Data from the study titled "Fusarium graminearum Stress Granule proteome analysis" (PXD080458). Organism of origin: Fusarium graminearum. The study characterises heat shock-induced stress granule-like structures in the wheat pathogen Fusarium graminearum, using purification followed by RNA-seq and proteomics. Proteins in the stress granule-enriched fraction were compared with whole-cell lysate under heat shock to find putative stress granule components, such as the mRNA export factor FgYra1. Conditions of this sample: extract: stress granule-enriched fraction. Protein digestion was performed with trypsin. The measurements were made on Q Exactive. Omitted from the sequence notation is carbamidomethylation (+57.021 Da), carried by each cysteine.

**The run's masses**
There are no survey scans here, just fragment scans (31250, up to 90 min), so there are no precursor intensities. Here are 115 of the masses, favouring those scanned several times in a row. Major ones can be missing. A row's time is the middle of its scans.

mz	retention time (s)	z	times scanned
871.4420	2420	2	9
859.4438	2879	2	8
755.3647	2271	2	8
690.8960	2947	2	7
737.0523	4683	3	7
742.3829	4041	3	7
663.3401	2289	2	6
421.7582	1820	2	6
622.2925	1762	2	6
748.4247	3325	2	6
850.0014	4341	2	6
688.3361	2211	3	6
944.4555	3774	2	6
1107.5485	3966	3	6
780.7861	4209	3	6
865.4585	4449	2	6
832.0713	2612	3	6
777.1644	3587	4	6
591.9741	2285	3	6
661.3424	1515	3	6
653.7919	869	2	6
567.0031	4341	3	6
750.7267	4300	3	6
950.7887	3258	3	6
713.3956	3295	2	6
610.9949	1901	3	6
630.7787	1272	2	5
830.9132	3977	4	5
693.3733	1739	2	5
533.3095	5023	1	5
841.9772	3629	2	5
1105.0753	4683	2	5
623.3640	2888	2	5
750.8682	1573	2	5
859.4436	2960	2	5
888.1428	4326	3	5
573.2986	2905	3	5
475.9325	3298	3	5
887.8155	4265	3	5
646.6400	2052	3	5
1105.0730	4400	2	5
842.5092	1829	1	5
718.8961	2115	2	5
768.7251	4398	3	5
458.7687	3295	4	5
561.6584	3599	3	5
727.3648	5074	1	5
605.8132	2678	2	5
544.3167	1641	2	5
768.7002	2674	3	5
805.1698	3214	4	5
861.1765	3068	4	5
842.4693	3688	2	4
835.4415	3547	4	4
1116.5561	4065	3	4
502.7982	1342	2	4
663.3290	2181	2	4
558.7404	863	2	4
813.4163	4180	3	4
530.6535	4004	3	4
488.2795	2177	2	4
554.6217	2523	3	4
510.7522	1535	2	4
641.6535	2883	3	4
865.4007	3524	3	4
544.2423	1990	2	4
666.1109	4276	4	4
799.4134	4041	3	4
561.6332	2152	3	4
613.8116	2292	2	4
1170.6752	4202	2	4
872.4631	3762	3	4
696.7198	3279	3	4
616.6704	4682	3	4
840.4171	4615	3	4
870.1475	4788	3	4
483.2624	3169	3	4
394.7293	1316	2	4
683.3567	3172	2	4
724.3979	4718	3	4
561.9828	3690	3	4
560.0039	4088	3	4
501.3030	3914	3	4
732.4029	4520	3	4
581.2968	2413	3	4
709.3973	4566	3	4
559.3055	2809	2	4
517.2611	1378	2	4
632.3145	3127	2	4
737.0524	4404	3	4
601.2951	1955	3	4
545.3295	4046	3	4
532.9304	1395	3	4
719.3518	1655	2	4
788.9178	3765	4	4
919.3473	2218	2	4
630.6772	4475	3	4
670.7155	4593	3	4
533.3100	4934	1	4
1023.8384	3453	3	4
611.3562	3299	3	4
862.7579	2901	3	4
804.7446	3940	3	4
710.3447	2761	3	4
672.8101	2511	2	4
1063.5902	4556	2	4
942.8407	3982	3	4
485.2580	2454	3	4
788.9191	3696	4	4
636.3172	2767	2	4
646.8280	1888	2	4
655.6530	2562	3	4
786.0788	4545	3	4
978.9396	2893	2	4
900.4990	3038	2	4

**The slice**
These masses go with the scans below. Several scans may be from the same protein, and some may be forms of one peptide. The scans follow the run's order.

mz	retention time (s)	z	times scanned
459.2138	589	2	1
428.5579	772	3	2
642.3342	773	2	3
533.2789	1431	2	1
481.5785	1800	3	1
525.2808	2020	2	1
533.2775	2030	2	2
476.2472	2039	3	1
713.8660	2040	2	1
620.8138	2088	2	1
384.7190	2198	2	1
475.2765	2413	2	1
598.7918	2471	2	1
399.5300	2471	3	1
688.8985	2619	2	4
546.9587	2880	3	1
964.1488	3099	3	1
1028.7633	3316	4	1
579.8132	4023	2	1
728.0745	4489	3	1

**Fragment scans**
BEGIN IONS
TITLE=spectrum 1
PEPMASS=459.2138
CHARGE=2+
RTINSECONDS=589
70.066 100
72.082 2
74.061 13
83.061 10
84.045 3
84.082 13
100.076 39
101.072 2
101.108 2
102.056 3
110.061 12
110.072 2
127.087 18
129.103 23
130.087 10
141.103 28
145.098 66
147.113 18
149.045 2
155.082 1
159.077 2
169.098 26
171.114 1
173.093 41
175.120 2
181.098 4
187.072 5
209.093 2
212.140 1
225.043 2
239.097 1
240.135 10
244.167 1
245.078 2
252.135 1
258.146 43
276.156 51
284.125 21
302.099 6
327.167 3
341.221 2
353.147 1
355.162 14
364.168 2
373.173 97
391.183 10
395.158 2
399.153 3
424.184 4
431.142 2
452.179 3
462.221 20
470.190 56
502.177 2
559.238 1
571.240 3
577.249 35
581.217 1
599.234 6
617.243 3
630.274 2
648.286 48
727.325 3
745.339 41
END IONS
Candidate: ATPADADEK
Match confidence: near certain
Protein: Chromosome 3, complete genome (FG06273.1, I1RQD2, Gibberella zeae)
Annotation:
147.113  y1 +K
276.156  y2 +E
391.183  y3 +D
462.221  y4 +A
577.249  y5 +D
648.286  y6 +A
745.339  y7 +P
373.173  y7²⁺
173.093  b2 +AT
129.103  y1-H2O
130.087  y1-NH3
258.146  y2-H2O
559.238  y5-H2O
630.274  y6-H2O
727.325  y7-H2O
364.168  y7-H2O²⁺
155.082  b2-H2O
252.135  b3-H2O
145.098  a2
141.103  int. PA-CO
159.077  int. AD-CO
169.098  int. PA
187.072  int. AD
245.078  int. DE
284.125  int. PAD
302.099  int. DAD
355.162  int. PADA
431.142  int. DADE
470.190  int. PADAD
599.234  int. PADADE
70.066  imm(P)
74.061  imm(T)
84.045  imm(E-H2O)
84.082  imm(K-NH3)
101.108  imm(K)
102.056  imm(E)

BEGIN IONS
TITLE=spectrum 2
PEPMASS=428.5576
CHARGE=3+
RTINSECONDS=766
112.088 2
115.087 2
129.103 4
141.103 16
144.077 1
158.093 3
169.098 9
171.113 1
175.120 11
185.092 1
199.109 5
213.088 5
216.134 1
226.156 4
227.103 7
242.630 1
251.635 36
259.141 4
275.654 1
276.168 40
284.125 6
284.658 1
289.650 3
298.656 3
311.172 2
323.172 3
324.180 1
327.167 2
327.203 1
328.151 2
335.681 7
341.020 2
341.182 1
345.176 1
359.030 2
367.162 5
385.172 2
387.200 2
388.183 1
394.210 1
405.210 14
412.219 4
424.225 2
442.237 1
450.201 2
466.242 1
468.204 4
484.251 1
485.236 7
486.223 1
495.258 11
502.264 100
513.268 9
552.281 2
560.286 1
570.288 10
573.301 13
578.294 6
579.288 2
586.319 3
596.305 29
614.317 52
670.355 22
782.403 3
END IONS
Candidate: KPDATTPAPETR
Match confidence: near certain
Protein: Chromosome 3, complete genome (FG06273.1, I1RQD2, Gibberella zeae)
Annotation:
175.120  y1 +R
276.168  y2 +T
405.210  y3 +E
502.264  y4 +P
251.635  y4²⁺
573.301  y5 +A
670.355  y6 +P
335.681  y6²⁺
226.156  b2 +KP
341.182  b3 +D
412.219  b4 +A
513.268  b5 +T
614.317  b6 +T
782.403  b8 +PA
158.093  y1-NH3
259.141  y2-NH3
387.200  y3-H2O
388.183  y3-NH3
484.251  y4-H2O
485.236  y4-NH3
242.630  y4-H2O²⁺
327.167  y6-NH3²⁺
323.172  b3-H2O
394.210  b4-H2O
495.258  b5-H2O
596.305  b6-H2O
298.656  b6-H2O²⁺
586.319  a6
141.103  int. PA-CO
169.098  int. PA
171.113  int. TP-CO
185.092  int. PD-CO
199.109  int. TP
213.088  int. PD
227.103  int. PE
284.125  int. PDA
328.151  int. PET
385.172  int. PDAT
486.223  int. PDATT
112.088  imm(R-NH3)

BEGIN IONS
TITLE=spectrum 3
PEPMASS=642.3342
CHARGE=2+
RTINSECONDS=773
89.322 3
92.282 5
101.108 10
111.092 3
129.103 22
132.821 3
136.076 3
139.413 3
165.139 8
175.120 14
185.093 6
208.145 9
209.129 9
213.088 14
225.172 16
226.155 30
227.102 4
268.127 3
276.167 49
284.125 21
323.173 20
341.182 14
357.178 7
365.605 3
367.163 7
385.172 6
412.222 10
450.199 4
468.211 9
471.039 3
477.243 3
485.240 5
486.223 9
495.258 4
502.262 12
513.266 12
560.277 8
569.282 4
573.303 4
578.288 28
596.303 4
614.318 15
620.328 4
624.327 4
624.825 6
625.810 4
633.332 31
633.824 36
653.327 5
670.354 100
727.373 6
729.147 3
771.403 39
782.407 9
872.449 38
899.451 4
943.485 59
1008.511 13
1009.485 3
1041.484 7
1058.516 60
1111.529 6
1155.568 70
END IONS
Same neutral mass as scan 2, at another charge and at about the same time. Recurring here: that scan's b5, b6, b8, y1, y2, y4, y5 and y6.
Candidate: KPDATTPAPETR
Match confidence: near certain
Protein: Chromosome 3, complete genome (FG06273.1, I1RQD2, Gibberella zeae)
Annotation:
175.120  y1 +R
276.167  y2 +T
502.262  y4 +PE
573.303  y5 +A
670.354  y6 +P
771.403  y7 +T
872.449  y8 +T
943.485  y9 +A
1058.516  y10 +D
1155.568  y11 +P
578.288  y11²⁺
226.155  b2 +KP
341.182  b3 +D
412.222  b4 +A
513.266  b5 +T
614.318  b6 +T
782.407  b8 +PA
1008.511  b10 +PE
485.240  y4-NH3
653.327  y6-NH3
1041.484  y10-NH3
569.282  y11-H2O²⁺
208.145  b2-H2O
209.129  b2-NH3
323.173  b3-H2O
495.258  b5-H2O
596.303  b6-H2O
101.108  a1
633.332  p-H2O²⁺
633.824  p-NH3²⁺
185.093  int. PD-CO
213.088  int. PD
227.102  int. PE
284.125  int. PDA
385.172  int. PDAT
486.223  int. PDATT

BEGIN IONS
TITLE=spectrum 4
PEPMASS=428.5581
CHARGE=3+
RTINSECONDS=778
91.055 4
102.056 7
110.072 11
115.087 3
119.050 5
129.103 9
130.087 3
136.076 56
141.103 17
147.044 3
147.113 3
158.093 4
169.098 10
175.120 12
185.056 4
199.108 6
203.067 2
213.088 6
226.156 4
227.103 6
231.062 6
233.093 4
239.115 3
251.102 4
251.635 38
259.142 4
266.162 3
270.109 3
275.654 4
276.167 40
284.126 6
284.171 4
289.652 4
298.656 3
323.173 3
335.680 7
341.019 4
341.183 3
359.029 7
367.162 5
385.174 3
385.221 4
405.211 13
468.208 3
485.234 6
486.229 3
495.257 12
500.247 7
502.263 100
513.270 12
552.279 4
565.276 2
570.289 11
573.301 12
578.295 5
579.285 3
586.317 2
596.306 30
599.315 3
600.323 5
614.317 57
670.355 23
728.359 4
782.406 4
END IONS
The same neutral mass as scan 3, at another charge and at about the same time. The peaks in common include scan 3's b5, b6, b8, y1, y2, y4, y5 and y6.
Candidate: KPDATTPAPETR
Match confidence: near certain
Protein: Chromosome 3, complete genome (FG06273.1, I1RQD2, Gibberella zeae)
Annotation:
175.120  y1 +R
276.167  y2 +T
405.211  y3 +E
502.263  y4 +P
251.635  y4²⁺
573.301  y5 +A
670.355  y6 +P
335.680  y6²⁺
226.156  b2 +KP
341.183  b3 +D
513.270  b5 +AT
614.317  b6 +T
782.406  b8 +PA
158.093  y1-NH3
259.142  y2-NH3
485.234  y4-NH3
323.173  b3-H2O
495.257  b5-H2O
596.306  b6-H2O
298.656  b6-H2O²⁺
141.103  int. PA-CO
169.098  int. PA
199.108  int. TP
213.088  int. PD
227.103  int. PE
284.126  int. PDA
385.174  int. PDAT
102.056  imm(E)
Further peaks fit a co-eluting peptide: YDDGTEVDTHK [z=3] - y1 147.113, y2 284.171, y3 385.221, y4 500.247, y5 599.315, y6 728.359

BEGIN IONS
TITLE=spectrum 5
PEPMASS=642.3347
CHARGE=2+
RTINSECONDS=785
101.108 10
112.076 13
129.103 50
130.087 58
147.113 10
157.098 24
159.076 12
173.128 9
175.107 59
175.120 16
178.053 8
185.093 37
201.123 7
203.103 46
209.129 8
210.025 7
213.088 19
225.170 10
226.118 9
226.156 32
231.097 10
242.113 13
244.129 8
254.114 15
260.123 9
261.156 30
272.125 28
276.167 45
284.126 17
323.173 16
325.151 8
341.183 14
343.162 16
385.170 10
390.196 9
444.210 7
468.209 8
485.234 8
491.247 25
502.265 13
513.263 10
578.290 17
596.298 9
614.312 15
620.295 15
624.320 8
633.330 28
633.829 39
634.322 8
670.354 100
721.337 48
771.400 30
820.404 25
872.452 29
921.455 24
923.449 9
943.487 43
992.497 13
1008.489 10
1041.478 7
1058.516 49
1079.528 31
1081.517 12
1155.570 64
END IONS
Same precursor as scan 3 and at about the same time. Shared peaks include that scan's y4, y6, y7, y8, y9, y10, y11 and y11²⁺.
Candidate: KPDATTPAPETR
Match confidence: near certain
Protein: Chromosome 3, complete genome (FG06273.1, I1RQD2, Gibberella zeae)
Annotation:
175.120  y1 +R
276.167  y2 +T
502.265  y4 +PE
670.354  y6 +PA
771.400  y7 +T
872.452  y8 +T
943.487  y9 +A
1058.516  y10 +D
1155.570  y11 +P
578.290  y11²⁺
226.156  b2 +KP
341.183  b3 +D
513.263  b5 +AT
614.312  b6 +T
485.234  y4-NH3
1041.478  y10-NH3
209.129  b2-NH3
323.173  b3-H2O
596.298  b6-H2O
101.108  a1
633.330  p-H2O²⁺
633.829  p-NH3²⁺
175.107  int. TT-CO
185.093  int. PD-CO
203.103  int. TT
213.088  int. PD
231.097  int. ET
284.126  int. PDA
385.170  int. PDAT

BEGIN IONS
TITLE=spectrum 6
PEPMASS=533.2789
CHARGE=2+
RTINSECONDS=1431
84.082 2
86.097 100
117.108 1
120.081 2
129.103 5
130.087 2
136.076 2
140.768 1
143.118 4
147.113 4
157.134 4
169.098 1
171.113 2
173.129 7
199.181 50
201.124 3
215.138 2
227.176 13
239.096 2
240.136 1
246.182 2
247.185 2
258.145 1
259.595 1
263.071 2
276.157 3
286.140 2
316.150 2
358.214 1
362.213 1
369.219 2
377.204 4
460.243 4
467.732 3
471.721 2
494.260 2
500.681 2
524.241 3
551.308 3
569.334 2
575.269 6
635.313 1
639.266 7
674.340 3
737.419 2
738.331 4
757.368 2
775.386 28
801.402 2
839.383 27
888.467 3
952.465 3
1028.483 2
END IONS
Candidate: IITVDM(+15.99)TEK
Match confidence: near certain
Protein: Chromosome 3, complete genome (FG06273.1, I1RQD2, Gibberella zeae)
Annotation:
147.113  y1 +K
276.157  y2 +E
377.204  y3 +T
524.241  y4 +M(+15.99)
639.266  y5 +D
738.331  y6 +V
839.383  y7 +T
952.465  y8 +I
227.176  b2 +II
129.103  y1-H2O
130.087  y1-NH3
258.145  y2-H2O
460.243  y4-CH4SO
575.269  y5-CH4SO
674.340  y6-CH4SO
775.386  y7-CH4SO
888.467  y8-CH4SO
467.732  y8-H2O²⁺
199.181  a2
173.129  int. TV-CO
201.124  int. TV
215.138  int. IT
263.071  int. DM(+15.99)
316.150  int. TVD
84.082  imm(K-NH3)
86.097  imm(L/I)

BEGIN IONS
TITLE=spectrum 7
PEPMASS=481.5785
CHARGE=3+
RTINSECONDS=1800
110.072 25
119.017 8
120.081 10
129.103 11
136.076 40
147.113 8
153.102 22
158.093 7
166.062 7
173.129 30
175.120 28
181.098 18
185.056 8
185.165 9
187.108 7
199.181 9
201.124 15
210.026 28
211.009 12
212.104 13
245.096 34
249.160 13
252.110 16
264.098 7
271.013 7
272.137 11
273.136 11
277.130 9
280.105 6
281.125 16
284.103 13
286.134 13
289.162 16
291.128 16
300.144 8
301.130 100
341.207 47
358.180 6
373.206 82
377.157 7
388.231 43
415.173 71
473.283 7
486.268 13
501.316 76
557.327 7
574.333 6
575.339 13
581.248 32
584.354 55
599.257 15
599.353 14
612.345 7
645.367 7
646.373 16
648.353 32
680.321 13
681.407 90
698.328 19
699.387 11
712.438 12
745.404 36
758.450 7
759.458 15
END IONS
Candidate: YHNPSVPM(+15.99)IVNR
Match confidence: near certain
Protein: Chromosome 3, complete genome (FG06273.1, I1RQD2, Gibberella zeae)
Annotation:
175.120  y1 +R
289.162  y2 +N
388.231  y3 +V
501.316  y4 +I
648.353  y5 +M(+15.99)
745.404  y6 +P
373.206  y6²⁺
301.130  b2 +YH
415.173  b3 +N
599.257  b5 +PS
698.328  b6 +V
158.093  y1-NH3
272.137  y2-NH3
584.354  y5-CH4SO
681.407  y6-CH4SO
341.207  y6-CH4SO²⁺
581.248  b5-H2O
291.128  b5-H2O²⁺
680.321  b6-H2O
273.136  a2
187.108  int. SV
212.104  int. NP
245.096  int. PM(+15.99)
252.110  int. HN
358.180  int. PM(+15.99)I
110.072  imm(H)
136.076  imm(Y)

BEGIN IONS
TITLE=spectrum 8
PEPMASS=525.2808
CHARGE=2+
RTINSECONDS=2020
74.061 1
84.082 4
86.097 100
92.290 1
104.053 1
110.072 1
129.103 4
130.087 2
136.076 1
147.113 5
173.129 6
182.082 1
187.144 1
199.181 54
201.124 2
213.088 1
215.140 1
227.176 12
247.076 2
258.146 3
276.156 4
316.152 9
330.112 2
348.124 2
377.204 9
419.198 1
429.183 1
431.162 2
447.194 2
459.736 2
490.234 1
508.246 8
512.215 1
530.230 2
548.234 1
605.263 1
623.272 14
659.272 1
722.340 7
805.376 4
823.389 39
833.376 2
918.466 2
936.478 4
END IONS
Against scan 6, the neutral mass is about 16.00 Da lighter. Shared peaks include scan 6's b2, y1, y2 and y3. Moved by the same mass: that scan's y4 to 508.246, y5 to 623.272, y6 to 722.340, y7 to 823.389, y8 to 936.478.
Candidate: IITVDMTEK
Match confidence: near certain
Protein: Chromosome 3, complete genome (FG06273.1, I1RQD2, Gibberella zeae)
Annotation:
147.113  y1 +K
276.156  y2 +E
377.204  y3 +T
508.246  y4 +M
623.272  y5 +D
722.340  y6 +V
823.389  y7 +T
936.478  y8 +I
227.176  b2 +II
129.103  y1-H2O
130.087  y1-NH3
258.146  y2-H2O
490.234  y4-H2O
605.263  y5-H2O
805.376  y7-H2O
918.466  y8-H2O
459.736  y8-H2O²⁺
199.181  a2
173.129  int. TV-CO
187.144  int. IT-CO
201.124  int. TV
215.140  int. IT
247.076  int. DM
316.152  int. TVD
330.112  int. DMT-H2O
348.124  int. DMT
447.194  int. TVDM
74.061  imm(T)
84.082  imm(K-NH3)
86.097  imm(L/I)
104.053  imm(M)

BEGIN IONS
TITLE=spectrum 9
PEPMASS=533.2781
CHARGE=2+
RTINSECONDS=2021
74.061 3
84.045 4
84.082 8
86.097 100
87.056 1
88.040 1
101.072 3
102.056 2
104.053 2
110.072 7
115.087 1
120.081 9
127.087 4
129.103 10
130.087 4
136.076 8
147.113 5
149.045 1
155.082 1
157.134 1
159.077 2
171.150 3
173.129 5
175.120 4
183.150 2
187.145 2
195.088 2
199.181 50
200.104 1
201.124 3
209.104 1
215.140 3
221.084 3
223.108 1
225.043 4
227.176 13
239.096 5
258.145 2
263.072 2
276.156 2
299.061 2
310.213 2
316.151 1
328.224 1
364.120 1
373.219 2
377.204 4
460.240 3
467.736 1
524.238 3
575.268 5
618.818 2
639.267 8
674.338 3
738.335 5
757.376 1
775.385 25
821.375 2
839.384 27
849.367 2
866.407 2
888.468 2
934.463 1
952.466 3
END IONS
The same precursor as scan 6, but 10 min later. Recurring here: that scan's y1, y2, y3, y4, y5, y6, y7 and y8.
Candidate: IITVDM(+15.99)TEK
Match confidence: near certain
Protein: Chromosome 3, complete genome (FG06273.1, I1RQD2, Gibberella zeae)
Annotation:
147.113  y1 +K
276.156  y2 +E
377.204  y3 +T
524.238  y4 +M(+15.99)
639.267  y5 +D
738.335  y6 +V
839.384  y7 +T
952.466  y8 +I
227.176  b2 +II
328.224  b3 +T
129.103  y1-H2O
130.087  y1-NH3
258.145  y2-H2O
460.240  y4-CH4SO
575.268  y5-CH4SO
674.338  y6-CH4SO
775.385  y7-CH4SO
821.375  y7-H2O
888.468  y8-CH4SO
934.463  y8-H2O
467.736  y8-H2O²⁺
310.213  b3-H2O
199.181  a2
173.129  int. TV-CO
187.145  int. IT-CO
201.124  int. TV
215.140  int. IT
263.072  int. DM(+15.99)
316.151  int. TVD
364.120  int. DM(+15.99)T
74.061  imm(T)
84.045  imm(E-H2O)
84.082  imm(K-NH3)
86.097  imm(L/I)
88.040  imm(D)
102.056  imm(E)
104.053  imm(M)

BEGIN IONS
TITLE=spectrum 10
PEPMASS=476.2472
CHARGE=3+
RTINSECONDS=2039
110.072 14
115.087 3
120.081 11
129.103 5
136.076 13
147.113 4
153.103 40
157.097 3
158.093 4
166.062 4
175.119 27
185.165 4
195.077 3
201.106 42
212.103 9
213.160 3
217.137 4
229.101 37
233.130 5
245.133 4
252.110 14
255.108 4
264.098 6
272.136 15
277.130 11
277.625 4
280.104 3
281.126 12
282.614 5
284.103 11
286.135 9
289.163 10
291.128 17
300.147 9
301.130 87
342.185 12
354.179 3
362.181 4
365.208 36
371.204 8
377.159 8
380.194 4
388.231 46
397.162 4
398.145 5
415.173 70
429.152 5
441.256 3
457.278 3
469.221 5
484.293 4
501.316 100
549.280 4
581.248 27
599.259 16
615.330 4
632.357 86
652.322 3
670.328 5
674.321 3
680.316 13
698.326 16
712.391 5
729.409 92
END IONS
Relative to scan 7, this peptide measures about 15.99 Da lighter. Recurring here: that scan's b2, b3, b5, b6, y1, y2, y3 and y4. Shifted by that mass, divided by the ion's charge: that scan's y5 to 632.357, y6 to 729.409, y6²⁺ to 365.208.
Candidate: YHNPSVPMIVNR
Match confidence: near certain
Protein: Chromosome 3, complete genome (FG06273.1, I1RQD2, Gibberella zeae)
Annotation:
175.119  y1 +R
289.163  y2 +N
388.231  y3 +V
501.316  y4 +I
632.357  y5 +M
729.409  y6 +P
365.208  y6²⁺
301.130  b2 +YH
415.173  b3 +N
599.259  b5 +PS
698.326  b6 +V
158.093  y1-NH3
272.136  y2-NH3
371.204  y3-NH3
484.293  y4-NH3
615.330  y5-NH3
397.162  b3-H2O
398.145  b3-NH3
581.248  b5-H2O
291.128  b5-H2O²⁺
680.316  b6-H2O
670.328  a6
185.165  int. IV-CO
201.106  int. PM-CO
212.103  int. NP
213.160  int. IV
217.137  int. MI-CO
229.101  int. PM
245.133  int. MI
252.110  int. HN
342.185  int. PMI
441.256  int. VPMI
110.072  imm(H)
136.076  imm(Y)

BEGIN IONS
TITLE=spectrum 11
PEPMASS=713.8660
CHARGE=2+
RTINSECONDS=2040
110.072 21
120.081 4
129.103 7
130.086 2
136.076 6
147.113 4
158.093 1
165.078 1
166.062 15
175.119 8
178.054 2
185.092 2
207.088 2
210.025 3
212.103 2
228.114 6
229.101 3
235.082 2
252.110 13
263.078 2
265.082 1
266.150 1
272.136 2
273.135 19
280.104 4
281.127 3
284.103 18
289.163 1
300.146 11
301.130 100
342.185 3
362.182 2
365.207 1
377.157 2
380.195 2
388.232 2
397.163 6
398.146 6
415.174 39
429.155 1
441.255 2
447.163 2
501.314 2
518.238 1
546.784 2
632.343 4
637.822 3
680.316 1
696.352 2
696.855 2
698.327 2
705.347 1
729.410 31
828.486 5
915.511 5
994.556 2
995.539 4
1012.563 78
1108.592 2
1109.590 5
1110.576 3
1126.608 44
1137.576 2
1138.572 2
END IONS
The same neutral mass as scan 10, at another charge and at about the same time. Recurring here: scan 10's b3, b6, y1, y2, y3, y4, y6 and y6²⁺.
Candidate: YHNPSVPMIVNR
Match confidence: near certain
Protein: Chromosome 3, complete genome (FG06273.1, I1RQD2, Gibberella zeae)
Annotation:
175.119  y1 +R
289.163  y2 +N
388.232  y3 +V
501.314  y4 +I
729.410  y6 +PM
365.207  y6²⁺
828.486  y7 +V
915.511  y8 +S
1012.563  y9 +P
1126.608  y10 +N
301.130  b2 +YH
415.174  b3 +N
698.327  b6 +PSV
1138.572  b10
158.093  y1-NH3
272.136  y2-NH3
994.556  y9-H2O
995.539  y9-NH3
1108.592  y10-H2O
1109.590  y10-NH3
397.163  b3-H2O
398.146  b3-NH3
680.316  b6-H2O
273.135  a2
1110.576  a10
185.092  int. PS
212.103  int. NP
229.101  int. PM
252.110  int. HN
342.185  int. PMI
441.255  int. VPMI
110.072  imm(H)
136.076  imm(Y)

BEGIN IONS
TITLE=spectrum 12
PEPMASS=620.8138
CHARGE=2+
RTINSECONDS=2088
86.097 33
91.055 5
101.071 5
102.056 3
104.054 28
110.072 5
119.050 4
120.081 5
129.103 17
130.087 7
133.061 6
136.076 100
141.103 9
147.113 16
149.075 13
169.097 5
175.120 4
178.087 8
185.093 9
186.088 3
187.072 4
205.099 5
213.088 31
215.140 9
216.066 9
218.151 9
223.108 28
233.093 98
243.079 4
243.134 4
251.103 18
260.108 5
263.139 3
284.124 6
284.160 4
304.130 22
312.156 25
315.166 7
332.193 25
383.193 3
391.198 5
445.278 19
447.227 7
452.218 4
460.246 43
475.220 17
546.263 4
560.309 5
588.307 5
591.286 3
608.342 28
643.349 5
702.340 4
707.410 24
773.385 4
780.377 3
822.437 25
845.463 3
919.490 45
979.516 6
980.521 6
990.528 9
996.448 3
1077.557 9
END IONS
Candidate: YSAPDVYINAK
Match confidence: near certain
Protein: ChrR-like cupin domain-containing protein (FUG_LOCUS469537, A0A2H3HF73, Gibberella zeae)
Annotation:
147.113  y1 +K
218.151  y2 +A
332.193  y3 +N
445.278  y4 +I
608.342  y5 +Y
707.410  y6 +V
822.437  y7 +D
919.490  y8 +P
460.246  y8²⁺
990.528  y9 +A
1077.557  y10 +S
251.103  b2 +YS
129.103  y1-H2O
130.087  y1-NH3
315.166  y3-NH3
233.093  b2-H2O
304.130  b3-H2O
223.108  a2
141.103  int. AP-CO
169.097  int. AP
185.093  int. PD-CO
186.088  int. NA
213.088  int. PD
263.139  int. VY
284.124  int. APD
312.156  int. PDV
383.193  int. APDV
391.198  int. YIN
475.220  int. PDVY
588.307  int. PDVYI
86.097  imm(L/I)
136.076  imm(Y)

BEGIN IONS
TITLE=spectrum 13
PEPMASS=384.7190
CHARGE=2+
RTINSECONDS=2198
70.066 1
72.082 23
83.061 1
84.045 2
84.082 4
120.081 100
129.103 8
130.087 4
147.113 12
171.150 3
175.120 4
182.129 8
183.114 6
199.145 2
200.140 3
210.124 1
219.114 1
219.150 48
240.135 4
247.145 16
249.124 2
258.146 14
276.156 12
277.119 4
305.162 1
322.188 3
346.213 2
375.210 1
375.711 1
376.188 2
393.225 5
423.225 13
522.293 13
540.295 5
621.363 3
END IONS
Candidate: unidentified

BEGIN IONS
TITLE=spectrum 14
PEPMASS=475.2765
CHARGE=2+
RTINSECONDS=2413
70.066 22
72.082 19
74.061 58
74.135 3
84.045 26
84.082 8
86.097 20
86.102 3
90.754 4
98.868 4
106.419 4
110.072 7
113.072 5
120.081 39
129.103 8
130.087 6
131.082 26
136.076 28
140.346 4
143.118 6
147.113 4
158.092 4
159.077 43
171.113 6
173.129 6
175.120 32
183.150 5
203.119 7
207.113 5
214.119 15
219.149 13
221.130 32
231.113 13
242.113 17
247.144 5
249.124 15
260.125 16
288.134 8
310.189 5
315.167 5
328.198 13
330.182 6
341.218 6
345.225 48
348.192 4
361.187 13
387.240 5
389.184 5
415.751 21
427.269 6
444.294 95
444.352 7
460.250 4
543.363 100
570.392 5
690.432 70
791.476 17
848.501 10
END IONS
Candidate: TGTFVVGLR
Match confidence: near certain
Protein: ChrR-like cupin domain-containing protein (FUG_LOCUS469537, A0A2H3HF73, Gibberella zeae)
Annotation:
175.120  y1 +R
345.225  y3 +GL
444.294  y4 +V
543.363  y5 +V
690.432  y6 +F
791.476  y7 +T
848.501  y8 +G
159.077  b2 +TG
260.125  b3 +T
158.092  y1-NH3
328.198  y3-NH3
427.269  y4-NH3
387.240  y7-H2O²⁺
415.751  y8-H2O²⁺
242.113  b3-H2O
389.184  b4-H2O
74.061  a1
131.082  a2
143.118  int. GL-CO
171.113  int. GL
219.149  int. FV-CO
221.130  int. TF-CO
231.113  int. TF-H2O
247.144  int. FV
249.124  int. TF
330.182  int. TFV-H2O
348.192  int. TFV
72.082  imm(V)
86.097  imm(L/I)
120.081  imm(F)

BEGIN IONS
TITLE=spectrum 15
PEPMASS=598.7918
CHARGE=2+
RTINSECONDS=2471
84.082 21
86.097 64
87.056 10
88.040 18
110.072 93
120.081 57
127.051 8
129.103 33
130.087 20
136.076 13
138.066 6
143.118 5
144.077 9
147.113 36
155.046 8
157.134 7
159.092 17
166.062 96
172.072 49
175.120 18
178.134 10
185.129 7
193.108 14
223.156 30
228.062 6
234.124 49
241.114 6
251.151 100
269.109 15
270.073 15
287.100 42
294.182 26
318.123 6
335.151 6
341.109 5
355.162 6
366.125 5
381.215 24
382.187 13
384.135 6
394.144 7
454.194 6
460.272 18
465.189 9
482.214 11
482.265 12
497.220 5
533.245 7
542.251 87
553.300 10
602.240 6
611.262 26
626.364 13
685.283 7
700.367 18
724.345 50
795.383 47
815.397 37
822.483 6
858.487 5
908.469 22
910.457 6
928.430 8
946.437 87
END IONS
Candidate: IHMDFATSFK
Match confidence: near certain
Protein: Chromosome 3, complete genome (FG06273.1, I1RQD2, Gibberella zeae)
Annotation:
147.113  y1 +K
294.182  y2 +F
381.215  y3 +S
482.265  y4 +T
553.300  y5 +A
700.367  y6 +F
815.397  y7 +D
946.437  y8 +M
542.251  y9²⁺ +H
251.151  b2 +IH
497.220  b4 +MD
129.103  y1-H2O
130.087  y1-NH3
928.430  y8-H2O
533.245  y9-H2O²⁺
223.156  a2
241.114  int. HM-CO
269.109  int. HM
384.135  int. HMD
394.144  int. MDF
84.082  imm(K-NH3)
86.097  imm(L/I)
88.040  imm(D)
110.072  imm(H)
120.081  imm(F)

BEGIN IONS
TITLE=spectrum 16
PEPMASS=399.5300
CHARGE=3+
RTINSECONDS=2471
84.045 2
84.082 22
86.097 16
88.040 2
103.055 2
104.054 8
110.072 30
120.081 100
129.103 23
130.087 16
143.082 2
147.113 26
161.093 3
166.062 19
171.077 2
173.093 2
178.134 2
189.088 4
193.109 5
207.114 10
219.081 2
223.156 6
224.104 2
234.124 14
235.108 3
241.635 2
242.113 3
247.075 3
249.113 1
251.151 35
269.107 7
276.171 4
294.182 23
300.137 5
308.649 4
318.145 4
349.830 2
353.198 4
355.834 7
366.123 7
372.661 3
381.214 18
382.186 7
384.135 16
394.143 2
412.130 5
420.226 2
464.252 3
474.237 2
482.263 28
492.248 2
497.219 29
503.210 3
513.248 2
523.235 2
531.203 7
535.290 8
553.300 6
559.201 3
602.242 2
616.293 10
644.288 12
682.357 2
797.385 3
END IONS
The same neutral mass as scan 15, at another charge and at about the same time. Recurring here: that scan's b2, b4, y1, y2, y3, y4 and y5.
Candidate: IHMDFATSFK
Match confidence: near certain
Protein: Chromosome 3, complete genome (FG06273.1, I1RQD2, Gibberella zeae)
Annotation:
147.113  y1 +K
294.182  y2 +F
381.214  y3 +S
482.263  y4 +T
241.635  y4²⁺
553.300  y5 +A
251.151  b2 +IH
497.219  b4 +MD
249.113  b4²⁺
644.288  b5 +F
129.103  y1-H2O
130.087  y1-NH3
276.171  y2-H2O
464.252  y4-H2O
535.290  y5-H2O
682.357  y6-H2O
797.385  y7-H2O
223.156  a2
616.293  a5
161.093  int. TS-CO
171.077  int. TS-H2O
173.093  int. AT
189.088  int. TS
207.114  int. SF-CO
219.081  int. MD-CO
235.108  int. SF
247.075  int. MD
269.107  int. HM
384.135  int. HMD
394.143  int. MDF
531.203  int. HMDF
84.082  imm(K-NH3)
86.097  imm(L/I)
88.040  imm(D)
104.054  imm(M)
110.072  imm(H)
120.081  imm(F)

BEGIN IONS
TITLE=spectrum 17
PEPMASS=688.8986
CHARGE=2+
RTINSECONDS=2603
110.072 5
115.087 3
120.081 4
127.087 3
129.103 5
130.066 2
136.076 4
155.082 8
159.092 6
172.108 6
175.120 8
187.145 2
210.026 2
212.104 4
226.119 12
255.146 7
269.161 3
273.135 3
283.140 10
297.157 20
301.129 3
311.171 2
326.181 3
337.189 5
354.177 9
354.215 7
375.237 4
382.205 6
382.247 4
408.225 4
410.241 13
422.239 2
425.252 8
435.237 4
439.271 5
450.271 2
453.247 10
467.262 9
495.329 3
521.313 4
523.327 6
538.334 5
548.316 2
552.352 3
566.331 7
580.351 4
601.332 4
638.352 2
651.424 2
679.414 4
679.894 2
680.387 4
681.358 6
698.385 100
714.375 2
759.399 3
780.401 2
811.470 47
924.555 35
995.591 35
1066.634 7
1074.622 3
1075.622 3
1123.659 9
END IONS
Candidate: VGPGAAILPPEVTR
Match confidence: near certain
Protein: Chromosome 3, complete genome (FG06273.1, I1RQD2, Gibberella zeae)
Annotation:
175.120  y1 +R
375.237  y3 +VT
601.332  y5 +PE
698.385  y6 +P
811.470  y7 +L
924.555  y8 +I
995.591  y9 +A
1066.634  y10 +A
1123.659  y11 +G
311.171  b4
453.247  b6 +AA
566.331  b7 +I
679.414  b8 +L
681.358  y6-NH3
435.237  b6-H2O
548.316  b7-H2O
129.103  a2
425.252  a6
538.334  a7
651.424  a8
679.894  p-H2O²⁺
680.387  p-NH3²⁺
127.087  int. GP-CO
155.082  int. GP
212.104  int. GPG
226.119  int. PGA
283.140  int. GPGA
297.157  int. PGAA
410.241  int. PGAAI
523.327  int. PGAAIL

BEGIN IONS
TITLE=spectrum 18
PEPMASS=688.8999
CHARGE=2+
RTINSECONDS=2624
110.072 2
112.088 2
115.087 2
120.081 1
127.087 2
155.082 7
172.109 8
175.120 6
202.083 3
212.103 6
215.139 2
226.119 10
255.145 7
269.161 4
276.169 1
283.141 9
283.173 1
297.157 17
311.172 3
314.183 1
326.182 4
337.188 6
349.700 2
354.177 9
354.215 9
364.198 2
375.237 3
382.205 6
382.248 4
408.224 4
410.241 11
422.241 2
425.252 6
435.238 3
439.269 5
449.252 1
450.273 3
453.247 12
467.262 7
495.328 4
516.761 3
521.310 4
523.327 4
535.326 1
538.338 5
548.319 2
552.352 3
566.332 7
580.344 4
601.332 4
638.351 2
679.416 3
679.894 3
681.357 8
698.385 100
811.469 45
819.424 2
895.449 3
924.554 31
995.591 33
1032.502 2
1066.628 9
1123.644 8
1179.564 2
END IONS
The same precursor as scan 17 and at about the same time. The peaks in common include scan 17's y3, y5, y6, y7, y8, y9, y10 and y11.
Candidate: VGPGAAILPPEVTR
Match confidence: near certain
Protein: Chromosome 3, complete genome (FG06273.1, I1RQD2, Gibberella zeae)
Annotation:
175.120  y1 +R
276.169  y2 +T
375.237  y3 +V
601.332  y5 +PE
698.385  y6 +P
811.469  y7 +L
924.554  y8 +I
995.591  y9 +A
1066.628  y10 +A
1123.644  y11 +G
311.172  b4
453.247  b6 +AA
566.332  b7 +I
679.416  b8 +L
681.357  y6-NH3
364.198  b5-H2O
435.238  b6-H2O
548.319  b7-H2O
425.252  a6
538.338  a7
679.894  p-H2O²⁺
127.087  int. GP-CO
155.082  int. GP
212.103  int. GPG
226.119  int. PGA
283.141  int. GPGA
297.157  int. PGAA
410.241  int. PGAAI
523.327  int. PGAAIL
112.088  imm(R-NH3)

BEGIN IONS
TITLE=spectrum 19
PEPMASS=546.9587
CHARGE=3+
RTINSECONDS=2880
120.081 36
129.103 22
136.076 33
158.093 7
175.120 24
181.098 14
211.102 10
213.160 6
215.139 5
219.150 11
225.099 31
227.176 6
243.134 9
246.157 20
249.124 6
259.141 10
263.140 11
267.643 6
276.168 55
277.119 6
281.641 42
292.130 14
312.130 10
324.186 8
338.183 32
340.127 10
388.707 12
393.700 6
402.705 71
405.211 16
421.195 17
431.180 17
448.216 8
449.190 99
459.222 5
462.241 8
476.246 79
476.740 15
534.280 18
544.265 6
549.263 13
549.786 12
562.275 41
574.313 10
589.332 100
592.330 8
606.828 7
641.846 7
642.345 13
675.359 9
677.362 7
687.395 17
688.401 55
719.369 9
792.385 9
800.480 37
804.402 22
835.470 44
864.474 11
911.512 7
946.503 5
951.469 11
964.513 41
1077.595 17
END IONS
Candidate: HSSHILEFVLAETR
Match confidence: near certain
Protein: Chromosome 3, complete genome (FG06273.1, I1RQD2, Gibberella zeae)
Annotation:
175.120  y1 +R
276.168  y2 +T
405.211  y3 +E
476.246  y4 +A
589.332  y5 +L
688.401  y6 +V
835.470  y7 +F
964.513  y8 +E
1077.595  y9 +L
225.099  b2 +HS
312.130  b3 +S
449.190  b4 +H
562.275  b5 +I
281.641  b5²⁺
675.359  b6 +L
338.183  b6²⁺
804.402  b7 +E
402.705  b7²⁺
951.469  b8 +F
158.093  y1-NH3
259.141  y2-NH3
459.222  y4-NH3
946.503  y8-H2O
431.180  b4-H2O
544.265  b5-H2O
393.700  b7-H2O²⁺
421.195  a4
534.280  a5
213.160  int. VL
215.139  int. LE-CO
227.176  int. IL
243.134  int. LE
249.124  int. EF-CO
277.119  int. EF
120.081  imm(F)

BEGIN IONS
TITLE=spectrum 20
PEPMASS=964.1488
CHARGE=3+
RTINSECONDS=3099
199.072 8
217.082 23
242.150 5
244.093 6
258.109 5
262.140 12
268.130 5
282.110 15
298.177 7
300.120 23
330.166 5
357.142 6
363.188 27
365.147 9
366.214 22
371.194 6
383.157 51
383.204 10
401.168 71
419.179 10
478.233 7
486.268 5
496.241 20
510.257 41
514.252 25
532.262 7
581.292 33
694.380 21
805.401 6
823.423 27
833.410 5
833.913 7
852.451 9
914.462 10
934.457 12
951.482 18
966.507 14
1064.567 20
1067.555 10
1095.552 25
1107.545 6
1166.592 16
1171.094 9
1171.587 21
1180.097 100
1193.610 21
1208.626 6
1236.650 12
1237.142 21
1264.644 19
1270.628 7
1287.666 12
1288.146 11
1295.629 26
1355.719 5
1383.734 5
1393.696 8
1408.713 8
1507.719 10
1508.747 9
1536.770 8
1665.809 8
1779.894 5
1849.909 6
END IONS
Candidate: DTTTLPERPGTTLNEAELQELAFTDK
Match confidence: near certain
Protein: ChrR-like cupin domain-containing protein (FUG_LOCUS469537, A0A2H3HF73, Gibberella zeae)
Annotation:
262.140  y2 +DK
363.188  y3 +T
510.257  y4 +F
581.292  y5 +A
694.380  y6 +L
823.423  y7 +E
951.482  y8 +Q
1064.567  y9 +L
1193.610  y10 +E
1264.644  y11 +A
1393.696  y12 +E
1507.719  y13 +N
1180.097  y21²⁺
1236.650  y22²⁺ +L
217.082  b2 +DT
419.179  b4 +TT
532.262  b5 +L
914.462  b8 +PER
1270.628  b12
934.457  y8-NH3
1171.094  y21-H2O²⁺
1171.587  y21-NH3²⁺
199.072  b2-H2O
300.120  b3-H2O
401.168  b4-H2O
514.252  b5-H2O
242.150  int. LQ
244.093  int. NE
258.109  int. QE
371.194  int. ELQ
383.204  int. PER
1237.142  y22²⁺ iso1

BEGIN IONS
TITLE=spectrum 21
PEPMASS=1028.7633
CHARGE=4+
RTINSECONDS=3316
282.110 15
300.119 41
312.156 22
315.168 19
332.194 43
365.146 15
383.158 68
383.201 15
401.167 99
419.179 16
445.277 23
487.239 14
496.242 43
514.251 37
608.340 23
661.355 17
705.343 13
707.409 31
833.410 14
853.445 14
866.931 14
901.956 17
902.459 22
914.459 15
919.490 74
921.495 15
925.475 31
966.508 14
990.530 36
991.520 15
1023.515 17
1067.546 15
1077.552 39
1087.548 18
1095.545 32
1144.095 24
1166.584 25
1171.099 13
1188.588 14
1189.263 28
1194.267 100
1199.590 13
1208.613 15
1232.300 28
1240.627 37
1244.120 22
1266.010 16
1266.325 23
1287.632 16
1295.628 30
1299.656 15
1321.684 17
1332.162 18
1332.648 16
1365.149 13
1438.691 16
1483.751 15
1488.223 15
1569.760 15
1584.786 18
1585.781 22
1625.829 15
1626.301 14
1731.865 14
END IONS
Relative to scan 20, the neutral mass is about 1221.60 Da heavier. The peaks in common include scan 20's b4 and b8. Moved by the same mass: that scan's y2 to 1483.751 (y13 here), y3 to 1584.786 (y14 here), y4 to 1731.865 (y15 here).
Candidate: DTTTLPERPGTTLNEAELQELAFTDKYSAPDVYINAK
Match confidence: very likely
Protein: ChrR-like cupin domain-containing protein (FUG_LOCUS469537, A0A2H3HF73, Gibberella zeae)
Annotation:
332.194  y3 +NAK
445.277  y4 +I
608.340  y5 +Y
707.409  y6 +V
919.490  y8 +PD
990.530  y9 +A
1077.552  y10 +S
1240.627  y11 +Y
1483.751  y13 +DK
1584.786  y14 +T
1731.865  y15 +F
901.956  y16²⁺ +A
1194.267  y32³⁺
419.179  b4
914.459  b8
315.168  y3-NH3
902.459  y8-NH3
1199.590  y21-NH3²⁺
300.119  b3-H2O
401.167  b4-H2O
514.251  b5-H2O
312.156  int. PDV
1585.781  y14 iso1

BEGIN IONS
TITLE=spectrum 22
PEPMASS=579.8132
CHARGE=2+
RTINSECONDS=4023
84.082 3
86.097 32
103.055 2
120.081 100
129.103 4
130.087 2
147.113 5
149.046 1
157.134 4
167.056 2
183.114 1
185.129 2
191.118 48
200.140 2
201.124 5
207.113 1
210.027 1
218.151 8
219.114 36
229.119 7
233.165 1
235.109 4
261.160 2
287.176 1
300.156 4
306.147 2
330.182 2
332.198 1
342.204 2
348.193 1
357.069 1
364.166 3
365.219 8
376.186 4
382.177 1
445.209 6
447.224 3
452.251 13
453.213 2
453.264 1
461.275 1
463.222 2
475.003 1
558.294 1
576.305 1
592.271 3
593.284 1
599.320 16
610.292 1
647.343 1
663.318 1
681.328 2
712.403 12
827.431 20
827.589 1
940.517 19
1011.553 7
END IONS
Candidate: FALDIFSFAK
Match confidence: near certain
Protein: ChrR-like cupin domain-containing protein (FUG_LOCUS469537, A0A2H3HF73, Gibberella zeae)
Annotation:
147.113  y1 +K
218.151  y2 +A
365.219  y3 +F
452.251  y4 +S
599.320  y5 +F
712.403  y6 +I
827.431  y7 +D
940.517  y8 +L
1011.553  y9 +A
219.114  b2 +FA
332.198  b3 +L
447.224  b4 +D
129.103  y1-H2O
130.087  y1-NH3
200.140  y2-H2O
201.124  y2-NH3
348.193  y3-NH3
191.118  a2
157.134  int. AL-CO
185.129  int. AL
207.113  int. FS-CO
229.119  int. LD
233.165  int. IF-CO
235.109  int. FS
261.160  int. IF
300.156  int. ALD
306.147  int. SFA
342.204  int. LDI
364.166  int. FSF-H2O
376.186  int. DIF
382.177  int. FSF
453.213  int. FSFA
463.222  int. DIFS
84.082  imm(K-NH3)
86.097  imm(L/I)
120.081  imm(F)

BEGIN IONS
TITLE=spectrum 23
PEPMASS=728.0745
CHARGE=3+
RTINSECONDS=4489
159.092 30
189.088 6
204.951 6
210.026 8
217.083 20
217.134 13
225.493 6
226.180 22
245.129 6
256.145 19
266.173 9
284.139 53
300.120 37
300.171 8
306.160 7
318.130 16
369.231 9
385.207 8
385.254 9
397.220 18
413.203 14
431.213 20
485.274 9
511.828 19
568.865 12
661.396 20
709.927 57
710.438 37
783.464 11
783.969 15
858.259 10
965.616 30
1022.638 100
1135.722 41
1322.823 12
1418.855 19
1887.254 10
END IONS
Candidate: TDTLWFPWIGPIELKPLR
Match confidence: near certain
Protein: ChrR-like cupin domain-containing protein (FUG_LOCUS469537, A0A2H3HF73, Gibberella zeae)
Annotation:
385.254  y3 +PLR
965.616  y8
1022.638  y9 +G
511.828  y9²⁺
1135.722  y10 +I
661.396  y11²⁺ +W
1418.855  y12 +P
709.927  y12²⁺
783.464  y13²⁺ +F
217.083  b2 +TD
318.130  b3 +T
431.213  b4 +L
300.120  b3-H2O
413.203  b4-H2O
189.088  a2
217.134  int. FP-CO
245.129  int. FP
256.145  int. PW-CO
284.139  int. PW
300.171  int. LW
159.092  imm(W)
783.969  y13²⁺ iso1

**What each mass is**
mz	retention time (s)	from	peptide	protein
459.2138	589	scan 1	ATPADADEK	Chromosome 3, complete genome (I1RQD2)
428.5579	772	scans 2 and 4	KPDATTPAPETR	Chromosome 3, complete genome (I1RQD2)
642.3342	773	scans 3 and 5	KPDATTPAPETR	Chromosome 3, complete genome (I1RQD2)
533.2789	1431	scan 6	IITVDM(+15.99)TEK	Chromosome 3, complete genome (I1RQD2)
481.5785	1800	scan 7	YHNPSVPM(+15.99)IVNR	Chromosome 3, complete genome (I1RQD2)
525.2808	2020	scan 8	IITVDMTEK	Chromosome 3, complete genome (I1RQD2)
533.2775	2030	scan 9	IITVDM(+15.99)TEK	Chromosome 3, complete genome (I1RQD2)
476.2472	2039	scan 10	YHNPSVPMIVNR	Chromosome 3, complete genome (I1RQD2)
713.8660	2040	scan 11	YHNPSVPMIVNR	Chromosome 3, complete genome (I1RQD2)
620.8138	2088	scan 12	YSAPDVYINAK	ChrR-like cupin domain-containing protein (A0A2H3HF73)
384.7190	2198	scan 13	unknown	-
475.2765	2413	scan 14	TGTFVVGLR	ChrR-like cupin domain-containing protein (A0A2H3HF73)
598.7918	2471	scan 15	IHMDFATSFK	Chromosome 3, complete genome (I1RQD2)
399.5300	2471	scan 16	IHMDFATSFK	Chromosome 3, complete genome (I1RQD2)
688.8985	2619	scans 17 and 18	VGPGAAILPPEVTR	Chromosome 3, complete genome (I1RQD2)
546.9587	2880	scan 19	HSSHILEFVLAETR	Chromosome 3, complete genome (I1RQD2)
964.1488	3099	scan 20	DTTTLPERPGTTLNEAELQELAFTDK	ChrR-like cupin domain-containing protein (A0A2H3HF73)
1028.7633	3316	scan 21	DTTTLPERPGTTLNEAELQELAFTDKYSAPDVYINAK	ChrR-like cupin domain-containing protein (A0A2H3HF73)
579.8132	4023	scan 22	FALDIFSFAK	ChrR-like cupin domain-containing protein (A0A2H3HF73)
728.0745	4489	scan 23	TDTLWFPWIGPIELKPLR	ChrR-like cupin domain-containing protein (A0A2H3HF73)

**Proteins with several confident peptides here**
- Scans 1, 2, 3, 4, 5, 6, 7, 8, 9, 10, 11, 15, 16, 17, 18 and 19: 7 peptides of Chromosome 3, complete genome (FG06273.1, I1RQD2, Gibberella zeae). These scans cover residues 19-42, 61-72, 88-99 and 112-143 of its 203 residues.
- Scans 12, 14, 20, 21, 22 and 23: 6 peptides of ChrR-like cupin domain-containing protein (FUG_LOCUS469537, A0A2H3HF73, Gibberella zeae). These scans cover residues 19-73, 78-86 and 163-172 of its 191 residues.